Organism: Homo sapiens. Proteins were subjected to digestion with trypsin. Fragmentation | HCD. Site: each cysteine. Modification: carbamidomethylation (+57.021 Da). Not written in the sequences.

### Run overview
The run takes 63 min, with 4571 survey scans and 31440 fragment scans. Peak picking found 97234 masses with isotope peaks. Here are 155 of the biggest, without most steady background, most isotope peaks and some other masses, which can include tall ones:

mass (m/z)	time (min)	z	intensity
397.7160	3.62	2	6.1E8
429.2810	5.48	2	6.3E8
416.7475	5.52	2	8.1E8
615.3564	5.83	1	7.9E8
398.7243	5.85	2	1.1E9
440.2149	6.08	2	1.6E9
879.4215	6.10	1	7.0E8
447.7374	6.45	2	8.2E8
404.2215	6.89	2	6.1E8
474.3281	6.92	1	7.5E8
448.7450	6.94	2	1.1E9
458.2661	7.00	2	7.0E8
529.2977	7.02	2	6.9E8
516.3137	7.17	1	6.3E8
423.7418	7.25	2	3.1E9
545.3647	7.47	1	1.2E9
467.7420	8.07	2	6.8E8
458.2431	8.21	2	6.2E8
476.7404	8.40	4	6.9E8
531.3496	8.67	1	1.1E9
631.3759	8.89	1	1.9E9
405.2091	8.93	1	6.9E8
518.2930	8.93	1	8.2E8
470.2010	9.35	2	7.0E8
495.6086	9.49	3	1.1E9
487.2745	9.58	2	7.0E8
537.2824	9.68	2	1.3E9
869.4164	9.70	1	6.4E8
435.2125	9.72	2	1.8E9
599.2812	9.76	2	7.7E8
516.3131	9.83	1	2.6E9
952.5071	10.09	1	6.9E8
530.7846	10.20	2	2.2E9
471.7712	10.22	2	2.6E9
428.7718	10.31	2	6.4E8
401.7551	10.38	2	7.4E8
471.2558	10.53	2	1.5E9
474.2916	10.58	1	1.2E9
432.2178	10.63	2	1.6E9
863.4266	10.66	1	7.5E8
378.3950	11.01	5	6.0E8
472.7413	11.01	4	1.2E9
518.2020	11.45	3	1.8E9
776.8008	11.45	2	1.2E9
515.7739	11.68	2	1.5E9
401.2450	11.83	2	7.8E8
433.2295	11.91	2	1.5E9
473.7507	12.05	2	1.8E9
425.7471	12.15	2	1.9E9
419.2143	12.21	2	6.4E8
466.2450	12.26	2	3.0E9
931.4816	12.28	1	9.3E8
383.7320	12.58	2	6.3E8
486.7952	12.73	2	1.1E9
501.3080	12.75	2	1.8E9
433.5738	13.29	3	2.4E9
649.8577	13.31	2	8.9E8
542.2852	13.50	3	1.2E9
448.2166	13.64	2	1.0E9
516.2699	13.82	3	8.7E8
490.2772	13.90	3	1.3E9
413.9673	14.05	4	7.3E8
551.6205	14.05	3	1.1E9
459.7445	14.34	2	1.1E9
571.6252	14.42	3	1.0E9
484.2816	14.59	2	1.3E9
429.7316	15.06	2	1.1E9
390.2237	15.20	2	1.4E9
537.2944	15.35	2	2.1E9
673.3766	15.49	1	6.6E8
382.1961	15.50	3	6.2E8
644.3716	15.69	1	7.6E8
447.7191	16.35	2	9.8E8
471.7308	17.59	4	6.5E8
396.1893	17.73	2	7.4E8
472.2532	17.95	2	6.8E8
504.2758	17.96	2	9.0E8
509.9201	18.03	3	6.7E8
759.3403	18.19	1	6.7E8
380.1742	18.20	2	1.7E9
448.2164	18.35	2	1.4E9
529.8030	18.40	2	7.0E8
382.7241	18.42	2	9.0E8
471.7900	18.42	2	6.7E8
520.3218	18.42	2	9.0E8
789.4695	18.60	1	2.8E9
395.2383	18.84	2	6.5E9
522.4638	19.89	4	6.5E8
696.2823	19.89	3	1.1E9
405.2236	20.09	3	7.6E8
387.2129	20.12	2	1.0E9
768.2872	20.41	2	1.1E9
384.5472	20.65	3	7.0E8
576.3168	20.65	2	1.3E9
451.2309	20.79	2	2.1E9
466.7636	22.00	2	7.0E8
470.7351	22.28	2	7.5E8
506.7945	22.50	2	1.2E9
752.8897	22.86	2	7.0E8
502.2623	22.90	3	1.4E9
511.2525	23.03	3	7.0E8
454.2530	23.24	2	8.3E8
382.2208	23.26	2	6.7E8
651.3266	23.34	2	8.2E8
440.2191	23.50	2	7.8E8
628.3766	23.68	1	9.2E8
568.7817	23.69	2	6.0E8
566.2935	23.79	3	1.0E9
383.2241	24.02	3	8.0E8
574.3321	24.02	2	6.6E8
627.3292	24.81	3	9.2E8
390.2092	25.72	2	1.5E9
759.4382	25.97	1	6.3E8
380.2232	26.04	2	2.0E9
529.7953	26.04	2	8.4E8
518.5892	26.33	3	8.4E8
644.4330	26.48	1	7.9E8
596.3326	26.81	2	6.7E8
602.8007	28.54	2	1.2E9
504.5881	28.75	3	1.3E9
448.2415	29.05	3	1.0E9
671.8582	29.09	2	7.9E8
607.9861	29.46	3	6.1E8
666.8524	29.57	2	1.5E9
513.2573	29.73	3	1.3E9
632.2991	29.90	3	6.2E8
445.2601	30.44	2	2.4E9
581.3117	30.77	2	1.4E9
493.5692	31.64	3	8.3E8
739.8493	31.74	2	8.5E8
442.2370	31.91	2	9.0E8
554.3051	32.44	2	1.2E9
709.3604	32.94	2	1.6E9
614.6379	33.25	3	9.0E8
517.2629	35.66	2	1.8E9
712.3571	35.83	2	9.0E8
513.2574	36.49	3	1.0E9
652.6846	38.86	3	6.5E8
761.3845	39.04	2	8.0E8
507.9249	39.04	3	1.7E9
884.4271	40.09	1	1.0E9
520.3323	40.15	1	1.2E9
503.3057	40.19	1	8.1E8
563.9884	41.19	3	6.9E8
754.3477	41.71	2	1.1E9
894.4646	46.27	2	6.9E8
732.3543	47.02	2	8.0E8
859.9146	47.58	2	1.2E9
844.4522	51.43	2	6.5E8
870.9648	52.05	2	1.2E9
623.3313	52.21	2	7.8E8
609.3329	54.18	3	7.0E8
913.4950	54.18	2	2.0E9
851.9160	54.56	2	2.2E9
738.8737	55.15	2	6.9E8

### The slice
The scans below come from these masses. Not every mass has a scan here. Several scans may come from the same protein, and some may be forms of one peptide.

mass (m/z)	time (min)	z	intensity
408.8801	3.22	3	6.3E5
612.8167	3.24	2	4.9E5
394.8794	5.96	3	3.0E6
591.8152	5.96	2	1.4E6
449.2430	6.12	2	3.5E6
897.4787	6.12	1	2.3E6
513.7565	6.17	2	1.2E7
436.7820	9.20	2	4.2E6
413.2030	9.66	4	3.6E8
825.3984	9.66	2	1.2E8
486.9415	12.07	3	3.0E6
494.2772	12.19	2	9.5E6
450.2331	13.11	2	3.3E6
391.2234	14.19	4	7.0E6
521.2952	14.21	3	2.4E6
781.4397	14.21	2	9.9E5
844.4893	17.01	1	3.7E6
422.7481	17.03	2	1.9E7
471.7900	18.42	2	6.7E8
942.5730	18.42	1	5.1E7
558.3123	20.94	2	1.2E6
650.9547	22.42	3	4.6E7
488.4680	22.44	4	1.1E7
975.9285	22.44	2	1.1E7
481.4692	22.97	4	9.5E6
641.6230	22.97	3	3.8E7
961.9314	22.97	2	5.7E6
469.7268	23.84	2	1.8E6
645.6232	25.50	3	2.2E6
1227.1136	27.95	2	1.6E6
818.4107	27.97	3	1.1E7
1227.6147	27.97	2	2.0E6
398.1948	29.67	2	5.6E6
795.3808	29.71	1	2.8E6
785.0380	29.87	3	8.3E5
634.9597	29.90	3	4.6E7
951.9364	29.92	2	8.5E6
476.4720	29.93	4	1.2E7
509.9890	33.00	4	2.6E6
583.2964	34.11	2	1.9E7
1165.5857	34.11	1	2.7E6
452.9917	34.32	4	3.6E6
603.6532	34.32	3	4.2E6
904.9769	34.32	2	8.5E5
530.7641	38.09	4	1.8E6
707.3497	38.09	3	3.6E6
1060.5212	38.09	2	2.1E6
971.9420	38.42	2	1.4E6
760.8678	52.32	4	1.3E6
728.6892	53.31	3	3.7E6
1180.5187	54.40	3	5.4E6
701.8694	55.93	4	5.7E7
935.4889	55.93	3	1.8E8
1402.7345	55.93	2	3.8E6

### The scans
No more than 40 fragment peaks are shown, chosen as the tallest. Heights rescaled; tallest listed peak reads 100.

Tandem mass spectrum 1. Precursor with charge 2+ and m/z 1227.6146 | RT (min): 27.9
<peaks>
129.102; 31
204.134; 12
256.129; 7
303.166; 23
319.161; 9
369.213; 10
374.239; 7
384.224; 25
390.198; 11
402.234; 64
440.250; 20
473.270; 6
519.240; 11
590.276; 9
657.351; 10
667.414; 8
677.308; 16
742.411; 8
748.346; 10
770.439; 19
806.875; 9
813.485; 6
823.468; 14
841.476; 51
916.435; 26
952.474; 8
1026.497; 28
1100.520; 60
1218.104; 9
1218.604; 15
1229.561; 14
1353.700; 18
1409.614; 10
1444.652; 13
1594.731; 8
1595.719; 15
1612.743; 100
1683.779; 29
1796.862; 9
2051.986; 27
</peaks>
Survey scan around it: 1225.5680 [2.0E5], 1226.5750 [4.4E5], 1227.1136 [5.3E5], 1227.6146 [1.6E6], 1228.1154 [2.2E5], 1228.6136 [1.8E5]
Putative IDs:
  SSKVPSALAPASQEPSPAASAEADGK via the M+1 peak | almost certain
From: Dynamin-1-like protein (DNM1L, O00429)
What each peak is:
ion	m/z
y2	204.134
y3	319.161
y4	390.198
y5	519.240
y6	590.276
y7	677.308
y8	748.346
y10	916.435
y12	1100.520
y13	1229.561
y15	1444.652
y17	1612.743
y17^2	806.875
y18	1683.779
y19	1796.862
y22	2051.986
y22^2	1026.497
b3	303.166
b4	402.234
b7	657.351
b8	770.439
b9	841.476
b14	1353.700
y1-H2O	129.102
y17-H2O	1594.731
y17-NH3	1595.719
b4-H2O	384.224
b9-H2O	823.468
a4	374.239
a9	813.485
precursor-H2O^2	1218.104
precursor-NH3^2	1218.604
int(PSA)	256.129
int(PSAL)	369.213
int(PSALA)	440.250

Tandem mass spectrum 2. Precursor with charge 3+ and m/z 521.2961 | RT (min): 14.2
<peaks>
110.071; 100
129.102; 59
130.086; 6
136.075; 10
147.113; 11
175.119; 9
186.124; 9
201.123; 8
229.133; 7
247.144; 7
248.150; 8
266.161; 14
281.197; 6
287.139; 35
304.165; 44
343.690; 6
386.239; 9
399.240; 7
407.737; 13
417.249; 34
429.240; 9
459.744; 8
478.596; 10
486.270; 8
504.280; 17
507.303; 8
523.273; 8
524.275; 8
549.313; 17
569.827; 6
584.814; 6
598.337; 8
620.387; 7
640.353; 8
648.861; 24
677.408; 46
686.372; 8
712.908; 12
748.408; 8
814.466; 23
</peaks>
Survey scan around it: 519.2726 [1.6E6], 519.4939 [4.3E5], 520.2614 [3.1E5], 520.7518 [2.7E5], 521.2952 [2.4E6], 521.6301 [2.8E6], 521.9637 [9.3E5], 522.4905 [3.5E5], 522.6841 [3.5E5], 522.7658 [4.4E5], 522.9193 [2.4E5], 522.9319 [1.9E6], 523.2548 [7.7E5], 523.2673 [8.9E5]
Putative IDs:
  HKTGPNLHGLFGRK | almost certain
From: Cytochrome c (CYCS, P99999)
What each peak is:
ion	m/z
y1	147.113
y4	507.303
y5	620.387
y6	677.408
y7	814.466
y7^2	407.737
y10^2	569.827
y11^2	598.337
y12^2	648.861
y13^2	712.908
b2	266.161
b7	748.408
y1-H2O	129.102
y1-NH3	130.086
y12-NH3^2	640.353
b2-H2O	248.150
imm(H)	110.071

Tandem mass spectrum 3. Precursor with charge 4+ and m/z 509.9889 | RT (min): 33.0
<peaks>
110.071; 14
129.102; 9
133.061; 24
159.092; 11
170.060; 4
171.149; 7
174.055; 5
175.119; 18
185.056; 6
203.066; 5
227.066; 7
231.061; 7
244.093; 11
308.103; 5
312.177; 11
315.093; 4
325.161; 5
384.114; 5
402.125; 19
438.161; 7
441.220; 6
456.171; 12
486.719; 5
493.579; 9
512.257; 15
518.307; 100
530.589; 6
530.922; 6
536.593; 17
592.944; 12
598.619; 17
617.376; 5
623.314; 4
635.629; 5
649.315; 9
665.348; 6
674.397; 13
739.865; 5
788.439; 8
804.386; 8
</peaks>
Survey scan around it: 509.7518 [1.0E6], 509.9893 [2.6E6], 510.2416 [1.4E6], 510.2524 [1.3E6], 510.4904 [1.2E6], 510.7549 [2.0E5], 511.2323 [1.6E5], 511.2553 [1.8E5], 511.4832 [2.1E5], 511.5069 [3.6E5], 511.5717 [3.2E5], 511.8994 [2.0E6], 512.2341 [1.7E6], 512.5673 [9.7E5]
Putative IDs:
  DQWEDRIQVW[Dioxidation]HAEHR | more likely than not
From: Ezrin (EZR, P15311), if the peptide is right
What each peak is:
ion	m/z
y1	175.119
y2	312.177
y3	441.220
y4	512.257
y5	649.315
y5^2	325.161
y11^2	739.865
y11^3	493.579
y12^2	804.386
y12^3	536.593
y13^3	598.619
b2	244.093
b2-NH3	227.066
imm(H)	110.071
imm(W)	159.092

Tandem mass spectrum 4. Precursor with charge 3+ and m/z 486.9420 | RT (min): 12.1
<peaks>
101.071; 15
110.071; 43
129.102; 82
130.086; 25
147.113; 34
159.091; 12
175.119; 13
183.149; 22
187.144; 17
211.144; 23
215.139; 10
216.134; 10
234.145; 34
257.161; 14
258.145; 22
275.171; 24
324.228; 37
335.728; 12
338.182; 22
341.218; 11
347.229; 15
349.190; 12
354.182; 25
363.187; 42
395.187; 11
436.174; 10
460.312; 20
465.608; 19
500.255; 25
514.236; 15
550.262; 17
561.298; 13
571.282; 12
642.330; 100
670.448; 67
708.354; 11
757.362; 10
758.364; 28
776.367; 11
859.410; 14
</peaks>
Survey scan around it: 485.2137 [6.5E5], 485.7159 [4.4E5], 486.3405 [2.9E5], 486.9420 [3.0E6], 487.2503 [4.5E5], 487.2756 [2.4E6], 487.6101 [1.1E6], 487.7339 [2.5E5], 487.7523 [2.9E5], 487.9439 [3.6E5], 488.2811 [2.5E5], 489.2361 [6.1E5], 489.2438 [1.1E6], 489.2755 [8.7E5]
Putative IDs:
  GGRENKM[Oxidation]PILISK | almost certain
From: Alpha-1-syntrophin (SNTA1, Q13424)
What each peak is:
ion	m/z
y1	147.113
y2	234.145
y3	347.229
y4	460.312
y6	670.448
y6^2	335.728
b5	514.236
b6	642.330
b7^2	395.187
b9^2	500.255
y1-H2O	129.102
y1-NH3	130.086
y2-H2O	216.134
precursor-CH4SO^3	465.608
int(PIL)	324.228

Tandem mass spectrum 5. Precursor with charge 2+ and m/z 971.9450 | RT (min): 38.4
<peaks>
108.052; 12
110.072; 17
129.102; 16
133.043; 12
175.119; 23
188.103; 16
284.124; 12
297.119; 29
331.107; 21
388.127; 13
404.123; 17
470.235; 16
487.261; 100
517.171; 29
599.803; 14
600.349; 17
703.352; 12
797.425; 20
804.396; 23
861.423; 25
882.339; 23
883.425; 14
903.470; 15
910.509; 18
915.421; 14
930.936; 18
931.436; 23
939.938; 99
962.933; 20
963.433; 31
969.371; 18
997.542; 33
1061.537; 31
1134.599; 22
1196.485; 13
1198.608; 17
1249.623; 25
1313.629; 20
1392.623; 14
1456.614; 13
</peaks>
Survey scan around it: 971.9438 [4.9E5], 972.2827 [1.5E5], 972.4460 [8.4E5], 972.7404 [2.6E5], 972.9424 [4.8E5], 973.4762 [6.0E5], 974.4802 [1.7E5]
Putative IDs:
  [Acetyl]-AGCGEIDHSINM[Oxidation]LPTNR | almost certain
From: E3 ubiquitin-protein ligase RNF146 (RNF146, Q9NTX7)
What each peak is:
ion	m/z
y1	175.119
y4	487.261
y5	600.349
y7	861.423
y9	1061.537
y10	1198.608
y10^2	599.803
y11	1313.629
y16^2	915.421
b3	331.107
b4	388.127
b5	517.171
b8	882.339
b9	969.371
b11	1196.485
b13	1456.614
y4-NH3	470.235
y7-CH4SO	797.425
y8-CH4SO	910.509
y9-CH4SO	997.542
y10-CH4SO	1134.599
y11-CH4SO	1249.623
b13-CH4SO	1392.623
precursor-CH4SO^2	939.938
precursor-H2O^2	962.933
precursor-NH3^2	963.433
int(GCGE)	404.123
imm(H)	110.072
imm(C(cam))	133.043

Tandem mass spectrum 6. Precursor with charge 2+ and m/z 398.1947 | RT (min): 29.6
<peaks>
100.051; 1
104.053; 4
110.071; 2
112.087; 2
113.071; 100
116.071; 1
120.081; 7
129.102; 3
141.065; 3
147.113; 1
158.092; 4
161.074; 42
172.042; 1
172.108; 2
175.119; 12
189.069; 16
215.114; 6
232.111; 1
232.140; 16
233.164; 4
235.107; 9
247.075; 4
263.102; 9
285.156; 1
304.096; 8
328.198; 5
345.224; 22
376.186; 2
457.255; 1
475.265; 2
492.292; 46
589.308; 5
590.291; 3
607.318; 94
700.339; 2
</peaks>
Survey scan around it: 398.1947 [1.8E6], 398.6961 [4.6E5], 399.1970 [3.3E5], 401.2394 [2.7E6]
Putative IDs:
  GMDFIGR | almost certain
From: Pyruvate dehydrogenase phosphatase regulatory subunit, mitochondrial (PDPR, Q8NCN5)
What each peak is:
ion	m/z
y1	175.119
y2	232.140
y3	345.224
y4	492.292
y5	607.318
b2	189.069
b3	304.096
y1-NH3	158.092
y2-NH3	215.114
y3-NH3	328.198
y4-NH3	475.265
y5-H2O	589.308
y5-NH3	590.291
a2	161.074
int(DF-CO)	235.107
int(MD)	247.075
int(DF)	263.102
int(DFI)	376.186
imm(M)	104.053
imm(R-NH3)	112.087
imm(F)	120.081

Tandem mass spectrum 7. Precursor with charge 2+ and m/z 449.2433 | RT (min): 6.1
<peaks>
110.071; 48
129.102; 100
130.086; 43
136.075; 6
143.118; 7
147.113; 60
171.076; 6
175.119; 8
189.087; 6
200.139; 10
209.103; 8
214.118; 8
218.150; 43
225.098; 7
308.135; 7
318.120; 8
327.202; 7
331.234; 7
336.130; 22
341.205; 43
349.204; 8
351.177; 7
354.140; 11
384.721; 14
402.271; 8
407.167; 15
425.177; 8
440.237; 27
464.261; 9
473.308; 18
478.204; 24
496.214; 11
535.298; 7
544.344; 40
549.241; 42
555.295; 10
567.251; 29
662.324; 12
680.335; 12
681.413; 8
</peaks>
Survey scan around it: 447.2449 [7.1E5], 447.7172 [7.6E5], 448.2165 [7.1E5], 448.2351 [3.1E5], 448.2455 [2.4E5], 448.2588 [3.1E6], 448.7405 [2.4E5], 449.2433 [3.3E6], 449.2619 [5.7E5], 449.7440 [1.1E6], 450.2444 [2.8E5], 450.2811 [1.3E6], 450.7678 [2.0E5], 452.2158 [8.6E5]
Putative IDs:
  ESHAAALAK | almost certain
From: Small G protein signaling modulator 1 (SGSM1, Q2NKQ1)
What each peak is:
ion	m/z
y1	147.113
y2	218.150
y3	331.234
y4	402.271
y5	473.308
y6	544.344
y7^2	341.205
y8^2	384.721
b3	354.140
b4	425.177
b5	496.214
b6	567.251
b7	680.335
y1-H2O	129.102
y1-NH3	130.086
y2-H2O	200.139
b3-H2O	336.130
b4-H2O	407.167
b5-H2O	478.204
b6-H2O	549.241
b7-H2O	662.324
a2	189.087
precursor-H2O^2	440.237
int(HA)	209.103
int(AAA)	214.118
int(SH)	225.098
int(AAAL)	327.202
int(HAAA)	351.177
imm(H)	110.071

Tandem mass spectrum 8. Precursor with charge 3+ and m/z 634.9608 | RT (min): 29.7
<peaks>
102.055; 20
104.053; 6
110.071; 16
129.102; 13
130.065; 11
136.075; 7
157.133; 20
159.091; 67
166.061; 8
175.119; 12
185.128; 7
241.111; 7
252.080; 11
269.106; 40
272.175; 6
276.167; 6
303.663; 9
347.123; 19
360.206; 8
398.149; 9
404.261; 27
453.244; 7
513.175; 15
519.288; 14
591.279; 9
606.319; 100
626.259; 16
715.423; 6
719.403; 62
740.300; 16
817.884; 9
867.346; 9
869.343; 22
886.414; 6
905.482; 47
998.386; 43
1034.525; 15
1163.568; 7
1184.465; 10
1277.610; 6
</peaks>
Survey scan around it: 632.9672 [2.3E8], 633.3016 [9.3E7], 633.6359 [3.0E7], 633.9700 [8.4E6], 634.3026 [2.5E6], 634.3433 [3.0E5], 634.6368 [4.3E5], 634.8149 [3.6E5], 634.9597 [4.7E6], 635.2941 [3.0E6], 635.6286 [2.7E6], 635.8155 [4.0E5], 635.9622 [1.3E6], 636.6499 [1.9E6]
Putative IDs:
  MHEDINEEWISDKTR | almost certain
From: NADH-ubiquinone oxidoreductase 75 kDa subunit, mitochondrial (NDUFS1, P28331)
What each peak is:
ion	m/z
y1	175.119
y2	276.167
y3	404.261
y4	519.288
y5	606.319
y5^2	303.663
y6	719.403
y6^2	360.206
y7	905.482
y7^2	453.244
y8	1034.525
y9	1163.568
y10	1277.610
y13^2	817.884
y14^2	886.414
y14^3	591.279
b2	269.106
b3	398.149
b4	513.175
b5	626.259
b6	740.300
b7	869.343
b8	998.386
b9	1184.465
a2	241.111
imm(E)	102.055
imm(M)	104.053
imm(H)	110.071
imm(W)	159.091

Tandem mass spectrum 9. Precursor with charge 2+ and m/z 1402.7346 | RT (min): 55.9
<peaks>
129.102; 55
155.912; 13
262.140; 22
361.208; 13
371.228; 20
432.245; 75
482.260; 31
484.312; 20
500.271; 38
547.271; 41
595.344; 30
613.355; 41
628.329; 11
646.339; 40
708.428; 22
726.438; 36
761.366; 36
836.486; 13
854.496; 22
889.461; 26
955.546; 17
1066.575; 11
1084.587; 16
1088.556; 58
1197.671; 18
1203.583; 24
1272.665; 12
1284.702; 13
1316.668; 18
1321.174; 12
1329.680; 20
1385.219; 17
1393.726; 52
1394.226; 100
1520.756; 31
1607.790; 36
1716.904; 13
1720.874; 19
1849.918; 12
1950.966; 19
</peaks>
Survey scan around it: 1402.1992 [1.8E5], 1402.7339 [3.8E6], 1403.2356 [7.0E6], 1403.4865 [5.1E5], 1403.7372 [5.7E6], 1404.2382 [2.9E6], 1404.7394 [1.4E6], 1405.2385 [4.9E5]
Putative IDs:
  ELKELLQTELSGFLDAQKDVDAVDK | almost certain
From: Protein S100-A1 (S100A1, P23297)
What each peak is:
ion	m/z
y2	262.140
y3	361.208
y4	432.245
y5	547.271
y6	646.339
y7	761.366
y8	889.461
y10	1088.556
y11	1203.583
y12	1316.668
y14	1520.756
y15	1607.790
y16	1720.874
y17	1849.918
y18	1950.966
b3	371.228
b4	500.271
b5	613.355
b6	726.438
b7	854.496
b8	955.546
b9	1084.587
b10	1197.671
b11	1284.702
b15	1716.904
b24^2	1329.680
y1-H2O	129.102
y6-H2O	628.329
y23-H2O^2	1272.665
b4-H2O	482.260
b5-H2O	595.344
b6-H2O	708.428
b7-H2O	836.486
b9-H2O	1066.575
b24-NH3^2	1321.174
precursor-H2O^2	1393.726
precursor-NH3^2	1394.226
int(LKEL)	484.312

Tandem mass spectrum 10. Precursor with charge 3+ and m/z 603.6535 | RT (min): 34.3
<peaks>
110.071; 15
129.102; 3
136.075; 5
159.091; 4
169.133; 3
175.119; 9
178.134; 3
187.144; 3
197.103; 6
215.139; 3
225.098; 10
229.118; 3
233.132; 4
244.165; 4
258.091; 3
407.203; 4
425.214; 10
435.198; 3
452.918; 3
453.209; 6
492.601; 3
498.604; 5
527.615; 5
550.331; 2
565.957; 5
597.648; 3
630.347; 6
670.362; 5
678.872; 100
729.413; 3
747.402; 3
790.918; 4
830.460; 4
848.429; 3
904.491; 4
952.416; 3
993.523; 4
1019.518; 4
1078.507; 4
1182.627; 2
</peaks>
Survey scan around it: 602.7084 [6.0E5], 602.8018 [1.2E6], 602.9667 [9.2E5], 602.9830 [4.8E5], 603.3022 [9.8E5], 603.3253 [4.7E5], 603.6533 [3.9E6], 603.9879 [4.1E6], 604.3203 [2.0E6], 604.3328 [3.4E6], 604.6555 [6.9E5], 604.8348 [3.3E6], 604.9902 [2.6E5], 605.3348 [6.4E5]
Putative IDs:
  LDSHPCLEVTAAALRR | almost certain
From: Aminopeptidase B (RNPEP, Q9H4A4)
What each peak is:
ion	m/z
y1	175.119
y10^2	550.331
y11^2	630.347
y12^2	678.872
y13^2	747.402
y13^3	498.604
y14^2	790.918
y14^3	527.615
y15^2	848.429
y15^3	565.957
b2	229.118
b4	453.209
b8	952.416
y12-NH3^2	670.362
b4-H2O	435.198
a4	425.214
precursor-H2O^3	597.648
int(SH-CO)	197.103
int(SH)	225.098
int(PC)	258.091
imm(H)	110.071

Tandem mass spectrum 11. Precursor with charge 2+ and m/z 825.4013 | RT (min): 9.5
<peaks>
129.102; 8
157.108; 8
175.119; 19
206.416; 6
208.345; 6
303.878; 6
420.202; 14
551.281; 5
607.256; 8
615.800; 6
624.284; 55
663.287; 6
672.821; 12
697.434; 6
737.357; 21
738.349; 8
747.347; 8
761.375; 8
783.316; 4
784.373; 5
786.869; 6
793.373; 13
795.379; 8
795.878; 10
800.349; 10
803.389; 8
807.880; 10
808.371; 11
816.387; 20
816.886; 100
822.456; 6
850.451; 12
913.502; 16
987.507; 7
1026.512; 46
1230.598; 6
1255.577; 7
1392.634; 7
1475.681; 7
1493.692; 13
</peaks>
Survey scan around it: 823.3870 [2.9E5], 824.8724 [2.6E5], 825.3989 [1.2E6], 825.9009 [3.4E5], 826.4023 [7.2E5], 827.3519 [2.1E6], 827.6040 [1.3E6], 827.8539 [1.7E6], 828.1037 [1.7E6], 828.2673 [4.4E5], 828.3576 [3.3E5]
Putative IDs:
  RTHNDIIHNENMR | almost certain
From: Ezrin (EZR, P15311)
What each peak is:
ion	m/z
y1	175.119
y3	420.202
y5	663.287
y6	800.349
y8	1026.512
y10	1255.577
y11	1392.634
y12	1493.692
y12^2	747.347
b5	624.284
b6	737.357
b7	850.451
b8	987.507
b9^2	551.281
b10	1230.598
b10^2	615.800
b11^2	672.821
b12	1475.681
b12^2	738.349
y1-H2O	157.108
y6-NH3	783.316
b5-NH3	607.256
a7	822.456
precursor-H2O^2	816.387
precursor-NH3^2	816.886

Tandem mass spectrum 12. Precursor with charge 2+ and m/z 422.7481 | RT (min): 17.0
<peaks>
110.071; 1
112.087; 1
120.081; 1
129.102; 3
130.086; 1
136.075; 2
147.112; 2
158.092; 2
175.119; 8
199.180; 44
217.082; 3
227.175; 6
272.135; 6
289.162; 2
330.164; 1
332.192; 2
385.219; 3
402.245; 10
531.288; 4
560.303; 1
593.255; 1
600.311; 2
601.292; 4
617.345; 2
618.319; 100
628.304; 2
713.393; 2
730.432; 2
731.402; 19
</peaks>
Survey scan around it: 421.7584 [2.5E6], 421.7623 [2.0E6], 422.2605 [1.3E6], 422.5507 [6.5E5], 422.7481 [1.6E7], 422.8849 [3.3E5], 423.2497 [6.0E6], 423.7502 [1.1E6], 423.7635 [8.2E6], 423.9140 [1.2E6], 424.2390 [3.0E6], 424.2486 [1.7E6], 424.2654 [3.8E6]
Putative IDs:
  IISEINR | almost certain
From: EMILIN-1 (EMILIN1, Q9Y6C2)
What each peak is:
ion	m/z
y1	175.119
y2	289.162
y3	402.245
y4	531.288
y5	618.319
y6	731.402
b2	227.175
y1-NH3	158.092
y2-NH3	272.135
y3-NH3	385.219
y5-H2O	600.311
y5-NH3	601.292
y6-H2O	713.393
a2	199.180
int(SE)	217.082
int(ISE)	330.164
imm(R-NH3)	112.087

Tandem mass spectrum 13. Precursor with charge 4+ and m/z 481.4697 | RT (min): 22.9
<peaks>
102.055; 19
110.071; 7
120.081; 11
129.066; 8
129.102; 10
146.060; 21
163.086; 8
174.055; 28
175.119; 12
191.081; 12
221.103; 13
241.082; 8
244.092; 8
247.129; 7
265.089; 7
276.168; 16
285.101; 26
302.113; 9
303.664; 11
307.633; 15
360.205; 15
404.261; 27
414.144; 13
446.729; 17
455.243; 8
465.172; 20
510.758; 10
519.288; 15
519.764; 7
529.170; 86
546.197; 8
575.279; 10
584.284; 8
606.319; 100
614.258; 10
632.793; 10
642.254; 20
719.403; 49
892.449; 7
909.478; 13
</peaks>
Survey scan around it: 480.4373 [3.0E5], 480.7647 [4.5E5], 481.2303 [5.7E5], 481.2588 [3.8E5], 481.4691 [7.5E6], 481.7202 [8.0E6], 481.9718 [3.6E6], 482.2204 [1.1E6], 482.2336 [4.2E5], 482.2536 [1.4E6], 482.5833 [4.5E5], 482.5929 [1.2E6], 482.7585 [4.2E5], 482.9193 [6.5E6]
Compared with scan 8, the neutral mass is about 19.99 Da heavier. The peaks in common include that scan's y1, y2, y3, y4, y5, y5^2, y6 and y6^2.
Putative IDs:
  M[Oxidation]HEDINEEW[Trp->Kynurenin]ISDKTR | highly likely
From: NADH-ubiquinone oxidoreductase 75 kDa subunit, mitochondrial (NDUFS1, P28331)
What each peak is:
ion	m/z
y1	175.119
y2	276.168
y3	404.261
y4	519.288
y5	606.319
y5^2	303.664
y6	719.403
y6^2	360.205
y7	909.478
y7^2	455.243
y8^2	519.764
y9^2	584.284
b2	285.101
b3	414.144
b4	529.170
b4^2	265.089
b5	642.254
y7-NH3	892.449
y7-NH3^2	446.729
y8-H2O^2	510.758
y9-H2O^2	575.279
y10-NH3^2	632.793
b2-CH4SO	221.103
b4-CH4SO	465.172
a5	614.258
int(NE)	244.092
imm(E)	102.055
imm(H)	110.071

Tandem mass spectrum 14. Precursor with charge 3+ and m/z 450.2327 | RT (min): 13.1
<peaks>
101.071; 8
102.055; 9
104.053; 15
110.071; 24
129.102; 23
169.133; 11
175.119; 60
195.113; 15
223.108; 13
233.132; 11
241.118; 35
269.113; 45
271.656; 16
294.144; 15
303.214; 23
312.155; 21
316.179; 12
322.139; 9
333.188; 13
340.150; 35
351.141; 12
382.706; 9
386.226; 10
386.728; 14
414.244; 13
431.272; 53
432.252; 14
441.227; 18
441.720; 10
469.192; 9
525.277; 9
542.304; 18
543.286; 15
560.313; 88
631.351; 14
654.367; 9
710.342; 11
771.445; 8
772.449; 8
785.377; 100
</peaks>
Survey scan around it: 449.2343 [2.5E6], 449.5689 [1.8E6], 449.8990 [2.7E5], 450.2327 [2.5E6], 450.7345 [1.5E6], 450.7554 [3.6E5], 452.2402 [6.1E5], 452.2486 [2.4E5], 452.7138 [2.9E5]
Putative IDs: no reliable match

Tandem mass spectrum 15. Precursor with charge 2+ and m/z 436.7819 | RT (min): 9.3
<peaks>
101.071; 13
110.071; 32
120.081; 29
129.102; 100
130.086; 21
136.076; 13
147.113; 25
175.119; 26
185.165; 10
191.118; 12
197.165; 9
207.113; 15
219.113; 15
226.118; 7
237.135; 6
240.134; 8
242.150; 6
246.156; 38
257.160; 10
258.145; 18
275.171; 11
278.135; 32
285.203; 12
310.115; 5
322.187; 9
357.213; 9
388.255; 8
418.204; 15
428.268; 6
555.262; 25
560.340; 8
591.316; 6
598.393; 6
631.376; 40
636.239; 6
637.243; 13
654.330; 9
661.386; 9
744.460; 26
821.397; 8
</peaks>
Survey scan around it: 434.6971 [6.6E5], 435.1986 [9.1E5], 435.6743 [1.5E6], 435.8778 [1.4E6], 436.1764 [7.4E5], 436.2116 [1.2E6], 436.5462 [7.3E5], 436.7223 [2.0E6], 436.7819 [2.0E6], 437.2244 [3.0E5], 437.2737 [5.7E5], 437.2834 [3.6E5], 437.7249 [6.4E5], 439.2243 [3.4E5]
Putative IDs:
  KIIKDQK | about even
  KAAITLQK | less likely
Different peptides fit this precursor.
What each peak is, assuming the first:
ion	m/z
y1	147.113
y2	275.171
y5	631.376
y6	744.460
b5	598.393
y1-H2O	129.102
y1-NH3	130.086
y2-H2O	257.160
y2-NH3	258.145
precursor-NH3^2	428.268
int(IKD)	357.213
imm(Q)	101.071

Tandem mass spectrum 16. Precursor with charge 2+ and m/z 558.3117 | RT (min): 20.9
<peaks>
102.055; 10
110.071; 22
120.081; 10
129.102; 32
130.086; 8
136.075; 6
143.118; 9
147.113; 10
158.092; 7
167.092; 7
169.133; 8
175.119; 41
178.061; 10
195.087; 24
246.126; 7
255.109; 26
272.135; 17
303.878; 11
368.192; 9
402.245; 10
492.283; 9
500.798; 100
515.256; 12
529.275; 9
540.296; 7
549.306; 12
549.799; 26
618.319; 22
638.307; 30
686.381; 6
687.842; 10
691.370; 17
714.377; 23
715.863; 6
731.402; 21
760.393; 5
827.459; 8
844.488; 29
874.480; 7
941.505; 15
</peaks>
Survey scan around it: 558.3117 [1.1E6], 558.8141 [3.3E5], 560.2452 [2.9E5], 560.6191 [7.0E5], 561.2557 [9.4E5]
Compared with scan 12, the neutral mass is about 271.13 Da heavier. Recurring here: scan 12's y1, y3, y5 and y6.
Putative IDs:
  DRIISEINR | almost certain
From: EMILIN-1 (EMILIN1, Q9Y6C2)
What each peak is:
ion	m/z
y1	175.119
y3	402.245
y5	618.319
y6	731.402
y7	844.488
y8^2	500.798
b2	272.135
b6	714.377
b7	827.459
b8	941.505
y1-NH3	158.092
y8-NH3^2	492.283
b2-NH3	255.109
b3-NH3	368.192
a6	686.381
precursor-H2O^2	549.306
precursor-NH3^2	549.799
imm(E)	102.055

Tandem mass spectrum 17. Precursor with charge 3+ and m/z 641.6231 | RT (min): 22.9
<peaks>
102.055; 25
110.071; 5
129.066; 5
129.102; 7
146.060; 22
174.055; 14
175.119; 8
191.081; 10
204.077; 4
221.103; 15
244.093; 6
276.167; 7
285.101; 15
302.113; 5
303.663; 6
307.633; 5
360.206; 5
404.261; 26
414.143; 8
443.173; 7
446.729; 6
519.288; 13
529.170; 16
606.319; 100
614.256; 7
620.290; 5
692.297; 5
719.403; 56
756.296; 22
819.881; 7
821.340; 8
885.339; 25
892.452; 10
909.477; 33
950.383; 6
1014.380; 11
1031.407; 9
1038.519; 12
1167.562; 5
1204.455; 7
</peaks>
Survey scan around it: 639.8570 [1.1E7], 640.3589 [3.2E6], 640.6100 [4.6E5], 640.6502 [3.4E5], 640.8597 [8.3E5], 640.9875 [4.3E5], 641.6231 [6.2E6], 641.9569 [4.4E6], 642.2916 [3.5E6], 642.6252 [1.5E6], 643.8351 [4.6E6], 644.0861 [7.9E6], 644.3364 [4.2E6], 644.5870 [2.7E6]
Same neutral mass as scan 13, in a different charge state and at about the same time. Shared peaks include scan 13's y2, y3, y4, y5, y5^2, y6, y6^2 and y7.
Putative IDs:
  M[Oxidation]HEDINEEW[Trp->Kynurenin]ISDKTR | highly likely
From: NADH-ubiquinone oxidoreductase 75 kDa subunit, mitochondrial (NDUFS1, P28331)
What each peak is:
ion	m/z
y1	175.119
y2	276.167
y3	404.261
y4	519.288
y5	606.319
y5^2	303.663
y6	719.403
y6^2	360.206
y7	909.477
y8	1038.519
y9	1167.562
y13^2	819.881
b2	285.101
b3	414.143
b4	529.170
b6	756.296
b7	885.339
b7^2	443.173
b8	1014.380
b9	1204.455
y7-NH3	892.452
y7-NH3^2	446.729
b2-CH4SO	221.103
b6-CH4SO	692.297
b7-CH4SO	821.340
b8-CH4SO	950.383
precursor-CH4SO^3	620.290
int(NE)	244.093
imm(E)	102.055
imm(H)	110.071

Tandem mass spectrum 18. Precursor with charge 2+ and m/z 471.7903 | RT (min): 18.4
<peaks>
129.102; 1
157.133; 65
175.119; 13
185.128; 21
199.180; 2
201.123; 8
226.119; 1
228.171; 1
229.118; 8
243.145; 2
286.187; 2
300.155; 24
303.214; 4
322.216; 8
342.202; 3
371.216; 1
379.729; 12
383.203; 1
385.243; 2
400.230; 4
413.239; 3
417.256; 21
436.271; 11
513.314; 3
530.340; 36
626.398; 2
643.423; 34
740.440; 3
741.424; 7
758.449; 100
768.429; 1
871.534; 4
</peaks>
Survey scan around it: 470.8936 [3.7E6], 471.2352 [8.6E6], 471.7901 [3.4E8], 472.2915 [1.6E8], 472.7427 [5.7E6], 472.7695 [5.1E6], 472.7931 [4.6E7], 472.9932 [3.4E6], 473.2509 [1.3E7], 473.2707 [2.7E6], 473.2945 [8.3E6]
Putative IDs:
  ALDLINKR | almost certain
From: Histidine-rich glycoprotein (HRG, P04196)
What each peak is:
ion	m/z
y1	175.119
y2	303.214
y3	417.256
y4	530.340
y5	643.423
y5^2	322.216
y6	758.449
y6^2	379.729
y7	871.534
y7^2	436.271
b2	185.128
b3	300.155
b4	413.239
y2-NH3	286.187
y3-NH3	400.230
y4-NH3	513.314
y5-NH3	626.398
y6-H2O	740.440
y6-NH3	741.424
y6-NH3^2	371.216
a2	157.133
a4	385.243
int(LD-CO)	201.123
int(LD)	229.118
int(NK)	243.145
int(LDL)	342.202

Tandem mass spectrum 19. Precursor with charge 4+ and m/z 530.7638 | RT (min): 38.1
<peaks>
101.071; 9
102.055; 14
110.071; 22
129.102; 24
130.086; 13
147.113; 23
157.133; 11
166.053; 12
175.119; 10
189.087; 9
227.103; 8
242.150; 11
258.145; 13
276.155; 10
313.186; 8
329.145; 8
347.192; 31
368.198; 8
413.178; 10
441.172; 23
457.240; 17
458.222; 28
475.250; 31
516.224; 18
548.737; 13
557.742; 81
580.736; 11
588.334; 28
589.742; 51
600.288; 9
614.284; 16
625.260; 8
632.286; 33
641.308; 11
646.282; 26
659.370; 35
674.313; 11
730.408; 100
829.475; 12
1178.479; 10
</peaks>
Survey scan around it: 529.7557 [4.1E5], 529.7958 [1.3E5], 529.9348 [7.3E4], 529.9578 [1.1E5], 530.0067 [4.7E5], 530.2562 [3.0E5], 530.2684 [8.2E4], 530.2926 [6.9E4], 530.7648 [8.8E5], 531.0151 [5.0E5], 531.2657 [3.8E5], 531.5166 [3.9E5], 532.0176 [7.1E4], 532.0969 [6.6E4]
Putative IDs:
  STDHPKYSDM[Oxidation]IVAAIQAEK | almost certain
From: Histone H1.0 (H1-0, P07305)
What each peak is:
ion	m/z
y1	147.113
y2	276.155
y3	347.192
y4	475.250
y5	588.334
y6	659.370
y7	730.408
y8	829.475
b2	189.087
b4	441.172
b9^2	516.224
b10	1178.479
b10^2	589.742
b11^2	646.282
y1-H2O	129.102
y1-NH3	130.086
y2-H2O	258.145
y4-H2O	457.240
y4-NH3	458.222
b10-H2O^2	580.736
a4	413.178
int(IQ)	242.150
int(AIQ)	313.186
int(QAE)	329.145
imm(Q)	101.071
imm(E)	102.055
imm(H)	110.071

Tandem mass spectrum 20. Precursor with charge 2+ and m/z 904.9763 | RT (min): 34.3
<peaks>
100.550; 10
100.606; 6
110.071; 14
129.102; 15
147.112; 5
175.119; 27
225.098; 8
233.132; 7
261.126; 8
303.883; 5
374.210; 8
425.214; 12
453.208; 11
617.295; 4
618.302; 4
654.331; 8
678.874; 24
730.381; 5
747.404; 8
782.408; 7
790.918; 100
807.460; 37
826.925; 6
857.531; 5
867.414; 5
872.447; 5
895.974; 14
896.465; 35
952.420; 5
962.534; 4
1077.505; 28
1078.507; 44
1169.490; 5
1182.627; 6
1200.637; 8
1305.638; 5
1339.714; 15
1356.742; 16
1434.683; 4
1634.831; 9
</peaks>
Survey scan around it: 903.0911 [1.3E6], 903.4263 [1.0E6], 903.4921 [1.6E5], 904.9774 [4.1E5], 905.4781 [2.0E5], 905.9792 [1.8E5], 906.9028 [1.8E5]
Same neutral mass as scan 10, in a different charge state and at about the same time. Shared peaks include scan 10's b4, b8, y1, y12^2, y13^2 and y14^2.
Putative IDs:
  LDSHPCLEVTAAALRR | highly likely
From: Aminopeptidase B (RNPEP, Q9H4A4)
What each peak is:
ion	m/z
y1	175.119
y8	857.531
y12	1356.742
y12^2	678.874
y13^2	747.404
y14^2	790.918
b4	453.208
b8	952.420
b15	1634.831
y12-NH3	1339.714
y14-NH3^2	782.408
a4	425.214
precursor-H2O^2	895.974
precursor-NH3^2	896.465
int(SH)	225.098
imm(H)	110.071

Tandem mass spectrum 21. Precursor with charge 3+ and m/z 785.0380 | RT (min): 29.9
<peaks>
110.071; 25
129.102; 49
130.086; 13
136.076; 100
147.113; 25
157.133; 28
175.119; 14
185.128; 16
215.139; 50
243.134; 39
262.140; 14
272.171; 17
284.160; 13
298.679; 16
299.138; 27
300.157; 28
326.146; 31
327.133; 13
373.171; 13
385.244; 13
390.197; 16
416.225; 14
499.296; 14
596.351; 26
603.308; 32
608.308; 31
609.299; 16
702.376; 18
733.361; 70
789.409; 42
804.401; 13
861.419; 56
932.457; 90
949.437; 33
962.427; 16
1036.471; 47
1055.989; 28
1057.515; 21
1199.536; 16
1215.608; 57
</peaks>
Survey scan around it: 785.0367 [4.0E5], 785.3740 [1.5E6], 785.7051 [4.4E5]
Putative IDs:
  LEGLQEKDSGPYSCSVNVQDK | almost certain
From: Endothelial cell-selective adhesion molecule (ESAM, Q96AP7)
What each peak is:
ion	m/z
y1	147.113
y2	262.140
y3	390.197
y5	603.308
y6	702.376
y7	789.409
y8	949.437
y9	1036.471
y10	1199.536
y19^2	1055.989
b2	243.134
b3	300.157
b10	1057.515
y1-H2O	129.102
y1-NH3	130.086
y3-NH3	373.171
y17-NH3^2	962.427
a2	215.139
imm(Y)	136.076

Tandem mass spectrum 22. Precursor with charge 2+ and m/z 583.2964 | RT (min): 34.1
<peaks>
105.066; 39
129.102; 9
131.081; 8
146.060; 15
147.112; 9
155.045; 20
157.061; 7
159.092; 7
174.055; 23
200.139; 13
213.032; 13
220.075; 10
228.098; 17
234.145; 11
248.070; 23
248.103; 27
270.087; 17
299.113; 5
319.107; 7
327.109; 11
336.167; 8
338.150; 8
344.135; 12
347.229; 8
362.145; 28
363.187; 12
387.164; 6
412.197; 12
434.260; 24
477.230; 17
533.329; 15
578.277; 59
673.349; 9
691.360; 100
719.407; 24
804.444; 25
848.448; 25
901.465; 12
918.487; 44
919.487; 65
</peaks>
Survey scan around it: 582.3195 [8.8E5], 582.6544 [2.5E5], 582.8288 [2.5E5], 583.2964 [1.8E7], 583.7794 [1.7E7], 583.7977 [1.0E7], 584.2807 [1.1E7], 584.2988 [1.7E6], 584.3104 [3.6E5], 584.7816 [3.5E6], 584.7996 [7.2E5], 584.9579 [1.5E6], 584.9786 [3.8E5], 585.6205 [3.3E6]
Putative IDs:
  GW[Trp->Kynurenin]NILTNSEK | highly likely
From: NADH-ubiquinone oxidoreductase 75 kDa subunit, mitochondrial (NDUFS1, P28331)
What each peak is:
ion	m/z
y1	147.112
y3	363.187
y4	477.230
y5	578.277
y6	691.360
y7	804.444
y8	918.487
b2	248.103
b3	362.145
y1-H2O	129.102
y6-H2O	673.349
y8-NH3	901.465
b3-H2O	344.135
imm(W)	159.092

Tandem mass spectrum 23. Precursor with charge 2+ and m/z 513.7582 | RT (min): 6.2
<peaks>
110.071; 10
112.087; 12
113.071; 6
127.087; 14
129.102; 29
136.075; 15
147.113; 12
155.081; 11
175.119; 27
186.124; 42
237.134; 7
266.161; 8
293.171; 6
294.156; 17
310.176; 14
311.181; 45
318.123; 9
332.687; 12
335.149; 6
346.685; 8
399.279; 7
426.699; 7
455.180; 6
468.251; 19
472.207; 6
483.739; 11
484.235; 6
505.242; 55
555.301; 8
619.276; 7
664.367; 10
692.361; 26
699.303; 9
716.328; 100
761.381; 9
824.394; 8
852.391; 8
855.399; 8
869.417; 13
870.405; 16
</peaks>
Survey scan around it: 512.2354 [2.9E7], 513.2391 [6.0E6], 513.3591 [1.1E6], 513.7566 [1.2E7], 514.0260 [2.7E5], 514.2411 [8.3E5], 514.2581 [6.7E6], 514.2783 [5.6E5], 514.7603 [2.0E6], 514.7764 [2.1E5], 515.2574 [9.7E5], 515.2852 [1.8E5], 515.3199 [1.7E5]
Putative IDs:
  GPRPFHCR | almost certain
From: Histidine-rich glycoprotein (HRG, P04196)
What each peak is:
ion	m/z
y1	175.119
y2	335.149
y3	472.207
y4	619.276
y5	716.328
b2	155.081
b3	311.181
b5	555.301
b6	692.361
b6^2	346.685
b7	852.391
b7^2	426.699
y2-NH3	318.123
y3-NH3	455.180
y5-NH3	699.303
y6-NH3	855.399
b3-H2O	293.171
b3-NH3	294.156
a2	127.087
a6	664.367
a7	824.394
precursor-NH3^2	505.242
imm(H)	110.071
imm(R-NH3)	112.087

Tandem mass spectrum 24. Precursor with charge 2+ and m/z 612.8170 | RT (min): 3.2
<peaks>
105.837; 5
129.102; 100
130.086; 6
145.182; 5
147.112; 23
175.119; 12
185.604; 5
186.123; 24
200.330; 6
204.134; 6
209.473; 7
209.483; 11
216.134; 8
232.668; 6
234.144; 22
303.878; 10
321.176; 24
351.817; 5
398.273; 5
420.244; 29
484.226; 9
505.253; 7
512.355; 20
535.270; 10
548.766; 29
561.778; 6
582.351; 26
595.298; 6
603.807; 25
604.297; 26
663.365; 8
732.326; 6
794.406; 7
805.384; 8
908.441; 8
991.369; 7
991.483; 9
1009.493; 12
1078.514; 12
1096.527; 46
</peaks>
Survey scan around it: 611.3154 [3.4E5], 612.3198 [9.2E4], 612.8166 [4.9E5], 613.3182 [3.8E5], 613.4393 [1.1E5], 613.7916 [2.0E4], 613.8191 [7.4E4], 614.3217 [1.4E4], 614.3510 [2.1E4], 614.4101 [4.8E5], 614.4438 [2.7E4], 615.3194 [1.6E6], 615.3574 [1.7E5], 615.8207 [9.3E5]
Putative IDs:
  KSTNMKDVSSK | almost certain
From: Isoform 3 of Aspartyl/asparaginyl beta-hydroxylase (ASPH, Q12797-3)
What each peak is:
ion	m/z
y1	147.112
y2	234.144
y3	321.176
y4	420.244
y5	535.270
y6	663.365
y7	794.406
y8	908.441
y9	1009.493
y9^2	505.253
y10	1096.527
y10^2	548.766
b2	216.134
b7	805.384
b9	991.483
b10	1078.514
y1-H2O	129.102
y1-NH3	130.086
precursor-H2O^2	603.807
precursor-NH3^2	604.297

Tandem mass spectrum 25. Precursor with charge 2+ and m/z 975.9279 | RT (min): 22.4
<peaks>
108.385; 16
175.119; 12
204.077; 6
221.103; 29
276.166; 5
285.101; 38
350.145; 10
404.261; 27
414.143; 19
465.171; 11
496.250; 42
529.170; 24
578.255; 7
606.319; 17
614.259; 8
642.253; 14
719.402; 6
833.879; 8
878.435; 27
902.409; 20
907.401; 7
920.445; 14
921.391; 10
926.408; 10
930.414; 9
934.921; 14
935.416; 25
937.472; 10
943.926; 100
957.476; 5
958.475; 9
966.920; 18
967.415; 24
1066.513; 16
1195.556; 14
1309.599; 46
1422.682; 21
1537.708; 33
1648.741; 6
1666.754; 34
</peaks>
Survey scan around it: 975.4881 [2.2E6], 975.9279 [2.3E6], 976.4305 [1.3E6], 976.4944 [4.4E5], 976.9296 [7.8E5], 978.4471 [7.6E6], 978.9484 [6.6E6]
Compared with scan 13, this peptide measures about 27.99 Da heavier. The peaks in common include that scan's b3, b4, b5, y1, y2, y3, y5 and y6. Moved by the same mass: scan 13's y7 to 937.472.
Putative IDs:
  M[Oxidation]HEDINEEW[Dioxidation]ISDKTR | highly likely
From: NADH-ubiquinone oxidoreductase 75 kDa subunit, mitochondrial (NDUFS1, P28331)
What each peak is:
ion	m/z
y1	175.119
y2	276.166
y3	404.261
y5	606.319
y6	719.402
y7	937.472
y8	1066.513
y9	1195.556
y10	1309.599
y11	1422.682
y12	1537.708
y13	1666.754
y13^2	833.879
y14^2	902.409
b2	285.101
b3	414.143
b4	529.170
b5	642.253
y7-NH3	920.445
y13-H2O	1648.741
b2-CH4SO	221.103
b3-CH4SO	350.145
b4-CH4SO	465.171
b5-CH4SO	578.255
a5	614.259
precursor-CH4SO^2	943.926
precursor-H2O^2	966.920
precursor-NH3^2	967.415

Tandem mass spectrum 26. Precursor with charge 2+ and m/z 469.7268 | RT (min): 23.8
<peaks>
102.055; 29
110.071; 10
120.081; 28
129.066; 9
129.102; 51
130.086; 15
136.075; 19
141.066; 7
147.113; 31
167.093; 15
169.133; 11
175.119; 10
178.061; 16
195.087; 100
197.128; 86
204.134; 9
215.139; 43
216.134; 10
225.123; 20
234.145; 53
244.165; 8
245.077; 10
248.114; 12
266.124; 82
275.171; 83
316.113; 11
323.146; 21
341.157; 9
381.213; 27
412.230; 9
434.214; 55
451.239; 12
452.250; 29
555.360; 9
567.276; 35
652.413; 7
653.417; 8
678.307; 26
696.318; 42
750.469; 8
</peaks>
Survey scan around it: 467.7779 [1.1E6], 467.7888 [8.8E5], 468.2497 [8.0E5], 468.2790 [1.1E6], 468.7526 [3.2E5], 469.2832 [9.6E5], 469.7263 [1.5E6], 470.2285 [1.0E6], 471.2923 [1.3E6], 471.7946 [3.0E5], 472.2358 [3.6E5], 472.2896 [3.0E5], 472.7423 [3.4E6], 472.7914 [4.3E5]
Putative IDs:
  ELEDAFSK | almost certain
From: E3 ubiquitin-protein ligase RNF146 (RNF146, Q9NTX7)
What each peak is:
ion	m/z
y1	147.113
y2	234.145
y3	381.213
y4	452.250
y5	567.276
y6	696.318
y1-H2O	129.102
y1-NH3	130.086
y2-H2O	216.134
y6-H2O	678.307
b2-H2O	225.123
a1	102.055
a2	215.139
int(EDA)	316.113
imm(F)	120.081

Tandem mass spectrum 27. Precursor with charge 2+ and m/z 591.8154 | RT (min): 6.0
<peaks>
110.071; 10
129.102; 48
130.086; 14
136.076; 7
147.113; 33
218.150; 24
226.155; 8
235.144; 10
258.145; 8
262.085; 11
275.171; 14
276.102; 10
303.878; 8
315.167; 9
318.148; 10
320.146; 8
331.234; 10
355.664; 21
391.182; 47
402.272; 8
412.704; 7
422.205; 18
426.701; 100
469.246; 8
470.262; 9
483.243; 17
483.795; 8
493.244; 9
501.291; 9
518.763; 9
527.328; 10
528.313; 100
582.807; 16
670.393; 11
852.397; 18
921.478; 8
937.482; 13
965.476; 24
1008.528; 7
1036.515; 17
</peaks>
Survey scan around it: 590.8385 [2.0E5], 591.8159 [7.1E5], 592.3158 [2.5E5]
Against scan 7, the neutral mass is about 285.14 Da heavier. Shared peaks include scan 7's y1, y2, y3 and y4. Shifted by that mass: that scan's b6 to 852.397 (b8 here), b7 to 965.476 (b9 here).
Putative IDs:
  ERESHAAALAK | almost certain
From: Small G protein signaling modulator 1 (SGSM1, Q2NKQ1)
What each peak is:
ion	m/z
y1	147.113
y2	218.150
y3	331.234
y4	402.272
b5^2	320.146
b6^2	355.664
b7^2	391.182
b8	852.397
b8^2	426.701
b9	965.476
b9^2	483.243
b10	1036.515
b10^2	518.763
y1-H2O	129.102
y1-NH3	130.086
a9	937.482
precursor-H2O^2	582.807
imm(H)	110.071

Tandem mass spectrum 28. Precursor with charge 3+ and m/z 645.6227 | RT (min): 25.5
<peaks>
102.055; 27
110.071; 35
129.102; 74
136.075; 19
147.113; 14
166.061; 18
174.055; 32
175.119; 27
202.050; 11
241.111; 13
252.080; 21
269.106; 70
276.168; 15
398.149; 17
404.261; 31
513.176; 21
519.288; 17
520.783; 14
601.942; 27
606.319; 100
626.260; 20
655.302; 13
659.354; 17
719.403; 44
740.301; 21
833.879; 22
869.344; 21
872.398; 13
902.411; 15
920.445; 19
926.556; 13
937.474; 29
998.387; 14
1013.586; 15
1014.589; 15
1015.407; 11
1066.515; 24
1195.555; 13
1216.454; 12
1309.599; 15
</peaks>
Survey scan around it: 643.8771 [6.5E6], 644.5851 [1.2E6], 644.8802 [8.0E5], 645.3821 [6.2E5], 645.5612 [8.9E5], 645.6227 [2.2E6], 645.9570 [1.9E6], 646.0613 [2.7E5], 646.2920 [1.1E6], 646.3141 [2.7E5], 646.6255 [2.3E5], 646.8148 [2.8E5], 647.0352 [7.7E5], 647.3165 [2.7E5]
Against scan 25, this peptide measures about 15.99 Da lighter. Shared peaks include that scan's y5, y6, y7, y8, y9, y10, y13^2 and y14^2. Moved by the same mass: that scan's b2 to 269.106, b3 to 398.149, b4 to 513.176, b5 to 626.260.
Putative IDs:
  MHEDINEEW[Dioxidation]ISDKTR | highly likely
From: NADH-ubiquinone oxidoreductase 75 kDa subunit, mitochondrial (NDUFS1, P28331)
What each peak is:
ion	m/z
y1	175.119
y2	276.168
y3	404.261
y4	519.288
y5	606.319
y6	719.403
y7	937.474
y8	1066.515
y9	1195.555
y10	1309.599
y10^2	655.302
y13^2	833.879
y14^2	902.411
y14^3	601.942
b2	269.106
b3	398.149
b4	513.176
b5	626.260
b6	740.301
b7	869.344
b8	998.387
b9	1216.454
y7-NH3	920.445
a2	241.111
imm(E)	102.055
imm(H)	110.071

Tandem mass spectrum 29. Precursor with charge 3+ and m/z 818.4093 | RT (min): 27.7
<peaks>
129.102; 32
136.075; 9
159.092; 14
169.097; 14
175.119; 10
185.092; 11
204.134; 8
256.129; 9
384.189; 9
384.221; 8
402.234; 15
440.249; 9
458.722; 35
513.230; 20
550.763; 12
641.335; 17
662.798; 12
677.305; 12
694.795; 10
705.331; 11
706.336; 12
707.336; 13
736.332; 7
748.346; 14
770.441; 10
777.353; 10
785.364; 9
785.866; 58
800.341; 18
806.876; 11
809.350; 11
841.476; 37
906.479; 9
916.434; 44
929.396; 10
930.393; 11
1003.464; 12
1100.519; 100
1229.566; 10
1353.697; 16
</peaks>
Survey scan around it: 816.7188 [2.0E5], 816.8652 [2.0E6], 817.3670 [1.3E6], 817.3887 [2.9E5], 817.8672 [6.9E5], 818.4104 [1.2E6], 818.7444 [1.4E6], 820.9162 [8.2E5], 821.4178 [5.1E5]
Putative IDs:
  SSKVPSALAPASQEPSPAASAEADGK | highly likely
From: Dynamin-1-like protein (DNM1L, O00429)
What each peak is:
ion	m/z
y2	204.134
y7	677.305
y8	748.346
y10	916.434
y10^2	458.722
y11	1003.464
y12	1100.519
y12^2	550.763
y13	1229.566
y17^2	806.876
b4	402.234
b8	770.441
b9	841.476
b14	1353.697
y1-H2O	129.102
b4-H2O	384.221
int(AP)	169.097
int(PS)	185.092
int(PSA)	256.129
int(PASQ)	384.189
int(PSALA)	440.249
int(PASQE)	513.230

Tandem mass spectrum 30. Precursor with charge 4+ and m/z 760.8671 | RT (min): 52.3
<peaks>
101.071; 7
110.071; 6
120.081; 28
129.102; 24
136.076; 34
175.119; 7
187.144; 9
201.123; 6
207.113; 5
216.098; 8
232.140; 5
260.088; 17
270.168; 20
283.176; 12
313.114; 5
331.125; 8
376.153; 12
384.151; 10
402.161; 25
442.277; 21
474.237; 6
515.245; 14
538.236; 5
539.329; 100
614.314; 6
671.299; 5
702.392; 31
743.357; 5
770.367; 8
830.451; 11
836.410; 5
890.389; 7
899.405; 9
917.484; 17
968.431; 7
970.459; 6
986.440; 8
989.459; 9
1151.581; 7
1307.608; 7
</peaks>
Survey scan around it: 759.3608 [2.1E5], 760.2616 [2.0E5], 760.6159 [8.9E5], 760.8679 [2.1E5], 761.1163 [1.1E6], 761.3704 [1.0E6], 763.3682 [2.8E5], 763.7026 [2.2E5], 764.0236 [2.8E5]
Putative IDs:
  SGDAAIVEM[Oxidation]VPGKPMCVESFSQYPPLGR via the M+2 peak | highly likely
From: Elongation factor 1-alpha 2 (EEF1A2, Q05639)
What each peak is:
ion	m/z
y1	175.119
y2	232.140
y4	442.277
y5	539.329
y5^2	270.168
y6	702.392
y7	830.451
y8	917.484
y10	1151.581
y13^2	770.367
b3	260.088
b4	331.125
b5	402.161
b6	515.245
b7	614.314
b8	743.357
b9	890.389
b10	989.459
b4-H2O	313.114
b5-H2O	384.151
int(SQ)	216.098
int(PGK)	283.176
int(VEM[Oxidation])	376.153
int(PGKPMC)	671.299
imm(Q)	101.071
imm(F)	120.081
imm(Y)	136.076

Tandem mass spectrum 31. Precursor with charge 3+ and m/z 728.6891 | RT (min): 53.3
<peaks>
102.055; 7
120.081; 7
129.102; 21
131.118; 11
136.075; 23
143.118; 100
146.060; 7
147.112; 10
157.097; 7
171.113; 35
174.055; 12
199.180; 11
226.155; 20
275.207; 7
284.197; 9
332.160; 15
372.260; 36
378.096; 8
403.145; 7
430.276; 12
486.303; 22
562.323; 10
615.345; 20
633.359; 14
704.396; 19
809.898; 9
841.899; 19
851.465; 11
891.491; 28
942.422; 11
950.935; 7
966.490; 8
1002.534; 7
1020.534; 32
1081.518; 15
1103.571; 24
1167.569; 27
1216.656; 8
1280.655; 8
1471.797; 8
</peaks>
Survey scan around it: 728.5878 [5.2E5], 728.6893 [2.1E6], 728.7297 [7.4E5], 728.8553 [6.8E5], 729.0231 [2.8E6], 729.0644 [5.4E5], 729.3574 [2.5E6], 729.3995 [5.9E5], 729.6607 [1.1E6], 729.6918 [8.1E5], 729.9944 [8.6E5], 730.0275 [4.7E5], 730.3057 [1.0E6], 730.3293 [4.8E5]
Putative IDs:
  GIIW[Dioxidation]GEDTLM[Oxidation]EYLENPKK | highly likely
From: Cytochrome c (CYCS, P99999)
What each peak is:
ion	m/z
y1	147.112
y2	275.207
y3	372.260
y4	486.303
y5	615.345
y7	891.491
y8	1020.534
y9	1167.569
y10	1280.655
y14^2	841.899
y15^2	950.935
b2	171.113
b3	284.197
y1-H2O	129.102
y9-CH4SO	1103.571
y10-CH4SO	1216.656
y14-CH4SO^2	809.898
y15-NH3^2	942.422
a2	143.118
int(PK)	226.155
int(IW[Dioxidation])	332.160
int(GEDT)	403.145
imm(E)	102.055
imm(Y)	136.075

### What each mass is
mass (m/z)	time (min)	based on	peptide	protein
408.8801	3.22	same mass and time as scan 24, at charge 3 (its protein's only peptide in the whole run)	KSTNMKDVSSK	ASPH (rests on one peptide)
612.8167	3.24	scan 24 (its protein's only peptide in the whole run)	KSTNMKDVSSK	ASPH (rests on one peptide)
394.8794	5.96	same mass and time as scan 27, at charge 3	ERESHAAALAK	SGSM1
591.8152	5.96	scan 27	ERESHAAALAK	SGSM1
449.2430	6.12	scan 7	ESHAAALAK	SGSM1
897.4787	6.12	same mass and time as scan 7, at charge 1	ESHAAALAK	SGSM1
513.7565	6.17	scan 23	GPRPFHCR	HRG
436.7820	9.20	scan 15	KIIKDQK (uncertain)	-
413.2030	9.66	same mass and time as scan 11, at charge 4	RTHNDIIHNENMR	EZR
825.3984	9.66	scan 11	RTHNDIIHNENMR	EZR
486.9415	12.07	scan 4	GGRENKM[Oxidation]PILISK	SNTA1
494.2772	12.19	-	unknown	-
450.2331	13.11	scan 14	unknown	-
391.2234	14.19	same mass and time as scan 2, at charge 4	HKTGPNLHGLFGRK	CYCS
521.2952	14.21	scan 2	HKTGPNLHGLFGRK	CYCS
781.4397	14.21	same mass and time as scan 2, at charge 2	HKTGPNLHGLFGRK	CYCS
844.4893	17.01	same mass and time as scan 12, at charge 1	IISEINR	EMILIN1
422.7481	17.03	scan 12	IISEINR	EMILIN1
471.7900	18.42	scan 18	ALDLINKR	HRG
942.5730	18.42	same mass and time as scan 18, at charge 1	ALDLINKR	HRG
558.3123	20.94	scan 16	DRIISEINR	EMILIN1
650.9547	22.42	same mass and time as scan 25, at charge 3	M[Oxidation]HEDINEEW[Dioxidation]ISDKTR	NDUFS1
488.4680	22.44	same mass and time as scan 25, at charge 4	M[Oxidation]HEDINEEW[Dioxidation]ISDKTR	NDUFS1
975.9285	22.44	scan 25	M[Oxidation]HEDINEEW[Dioxidation]ISDKTR	NDUFS1
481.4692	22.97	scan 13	M[Oxidation]HEDINEEW[Trp->Kynurenin]ISDKTR	NDUFS1
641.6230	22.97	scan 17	M[Oxidation]HEDINEEW[Trp->Kynurenin]ISDKTR	NDUFS1
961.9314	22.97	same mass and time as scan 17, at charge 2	M[Oxidation]HEDINEEW[Trp->Kynurenin]ISDKTR	NDUFS1
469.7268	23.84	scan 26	ELEDAFSK	RNF146
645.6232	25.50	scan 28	MHEDINEEW[Dioxidation]ISDKTR	NDUFS1
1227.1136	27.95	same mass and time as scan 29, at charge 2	SSKVPSALAPASQEPSPAASAEADGK	DNM1L
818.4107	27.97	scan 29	SSKVPSALAPASQEPSPAASAEADGK	DNM1L
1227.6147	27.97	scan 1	SSKVPSALAPASQEPSPAASAEADGK via the M+1 peak	DNM1L
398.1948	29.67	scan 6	GMDFIGR	PDPR
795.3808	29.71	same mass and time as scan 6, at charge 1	GMDFIGR	PDPR
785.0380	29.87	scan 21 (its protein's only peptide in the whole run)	LEGLQEKDSGPYSCSVNVQDK	ESAM (rests on one peptide)
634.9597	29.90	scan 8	MHEDINEEWISDKTR	NDUFS1
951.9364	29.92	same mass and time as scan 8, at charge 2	MHEDINEEWISDKTR	NDUFS1
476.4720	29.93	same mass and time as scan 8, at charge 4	MHEDINEEWISDKTR	NDUFS1
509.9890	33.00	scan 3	DQWEDRIQVW[Dioxidation]HAEHR (uncertain)	EZR, if the peptide is right
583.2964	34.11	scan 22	GW[Trp->Kynurenin]NILTNSEK	NDUFS1
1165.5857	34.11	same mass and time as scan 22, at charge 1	GW[Trp->Kynurenin]NILTNSEK	NDUFS1
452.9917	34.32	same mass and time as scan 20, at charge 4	LDSHPCLEVTAAALRR	RNPEP
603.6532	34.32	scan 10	LDSHPCLEVTAAALRR	RNPEP
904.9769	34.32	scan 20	LDSHPCLEVTAAALRR	RNPEP
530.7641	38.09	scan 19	STDHPKYSDM[Oxidation]IVAAIQAEK	H1-0
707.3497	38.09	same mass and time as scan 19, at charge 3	STDHPKYSDM[Oxidation]IVAAIQAEK	H1-0
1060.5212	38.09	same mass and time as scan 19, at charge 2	STDHPKYSDM[Oxidation]IVAAIQAEK	H1-0
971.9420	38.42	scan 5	[Acetyl]-AGCGEIDHSINM[Oxidation]LPTNR	RNF146
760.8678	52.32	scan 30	SGDAAIVEM[Oxidation]VPGKPMCVESFSQYPPLGR via the M+2 peak	EEF1A2
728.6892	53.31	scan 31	GIIW[Dioxidation]GEDTLM[Oxidation]EYLENPKK	CYCS
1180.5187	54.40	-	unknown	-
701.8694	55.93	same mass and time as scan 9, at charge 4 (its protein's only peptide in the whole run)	ELKELLQTELSGFLDAQKDVDAVDK	S100A1 (rests on one peptide)
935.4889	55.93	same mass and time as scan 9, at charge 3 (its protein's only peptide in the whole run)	ELKELLQTELSGFLDAQKDVDAVDK	S100A1 (rests on one peptide)
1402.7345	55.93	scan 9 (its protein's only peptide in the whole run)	ELKELLQTELSGFLDAQKDVDAVDK	S100A1 (rests on one peptide)

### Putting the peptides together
- Scans 2 and 31: 2 peptides of Cytochrome c (CYCS, P99999). These scans cover residues 27-40 and 57-74 of its 105 residues.
- Scans 5 and 26: 2 peptides of E3 ubiquitin-protein ligase RNF146 (RNF146, Q9NTX7). These scans cover residues 3-19 and 124-131 of its 359 residues.
- Scans 7 and 27: 2 peptides of Small G protein signaling modulator 1 (SGSM1, Q2NKQ1). These scans cover residues 672-682 of its 1148 residues.
- Scans 8, 13, 17, 22, 25 and 28: 2 peptides of NADH-ubiquinone oxidoreductase 75 kDa subunit, mitochondrial (NDUFS1, P28331). These scans cover residues 99-108 and 277-291 of its 727 residues.
- Scans 12 and 16: 2 peptides of EMILIN-1 (EMILIN1, Q9Y6C2). These scans cover residues 683-691 of its 1016 residues.
- Scans 18 and 23: 2 peptides of Histidine-rich glycoprotein (HRG, P04196). These scans cover residues 34-41 and 446-453 of its 525 residues.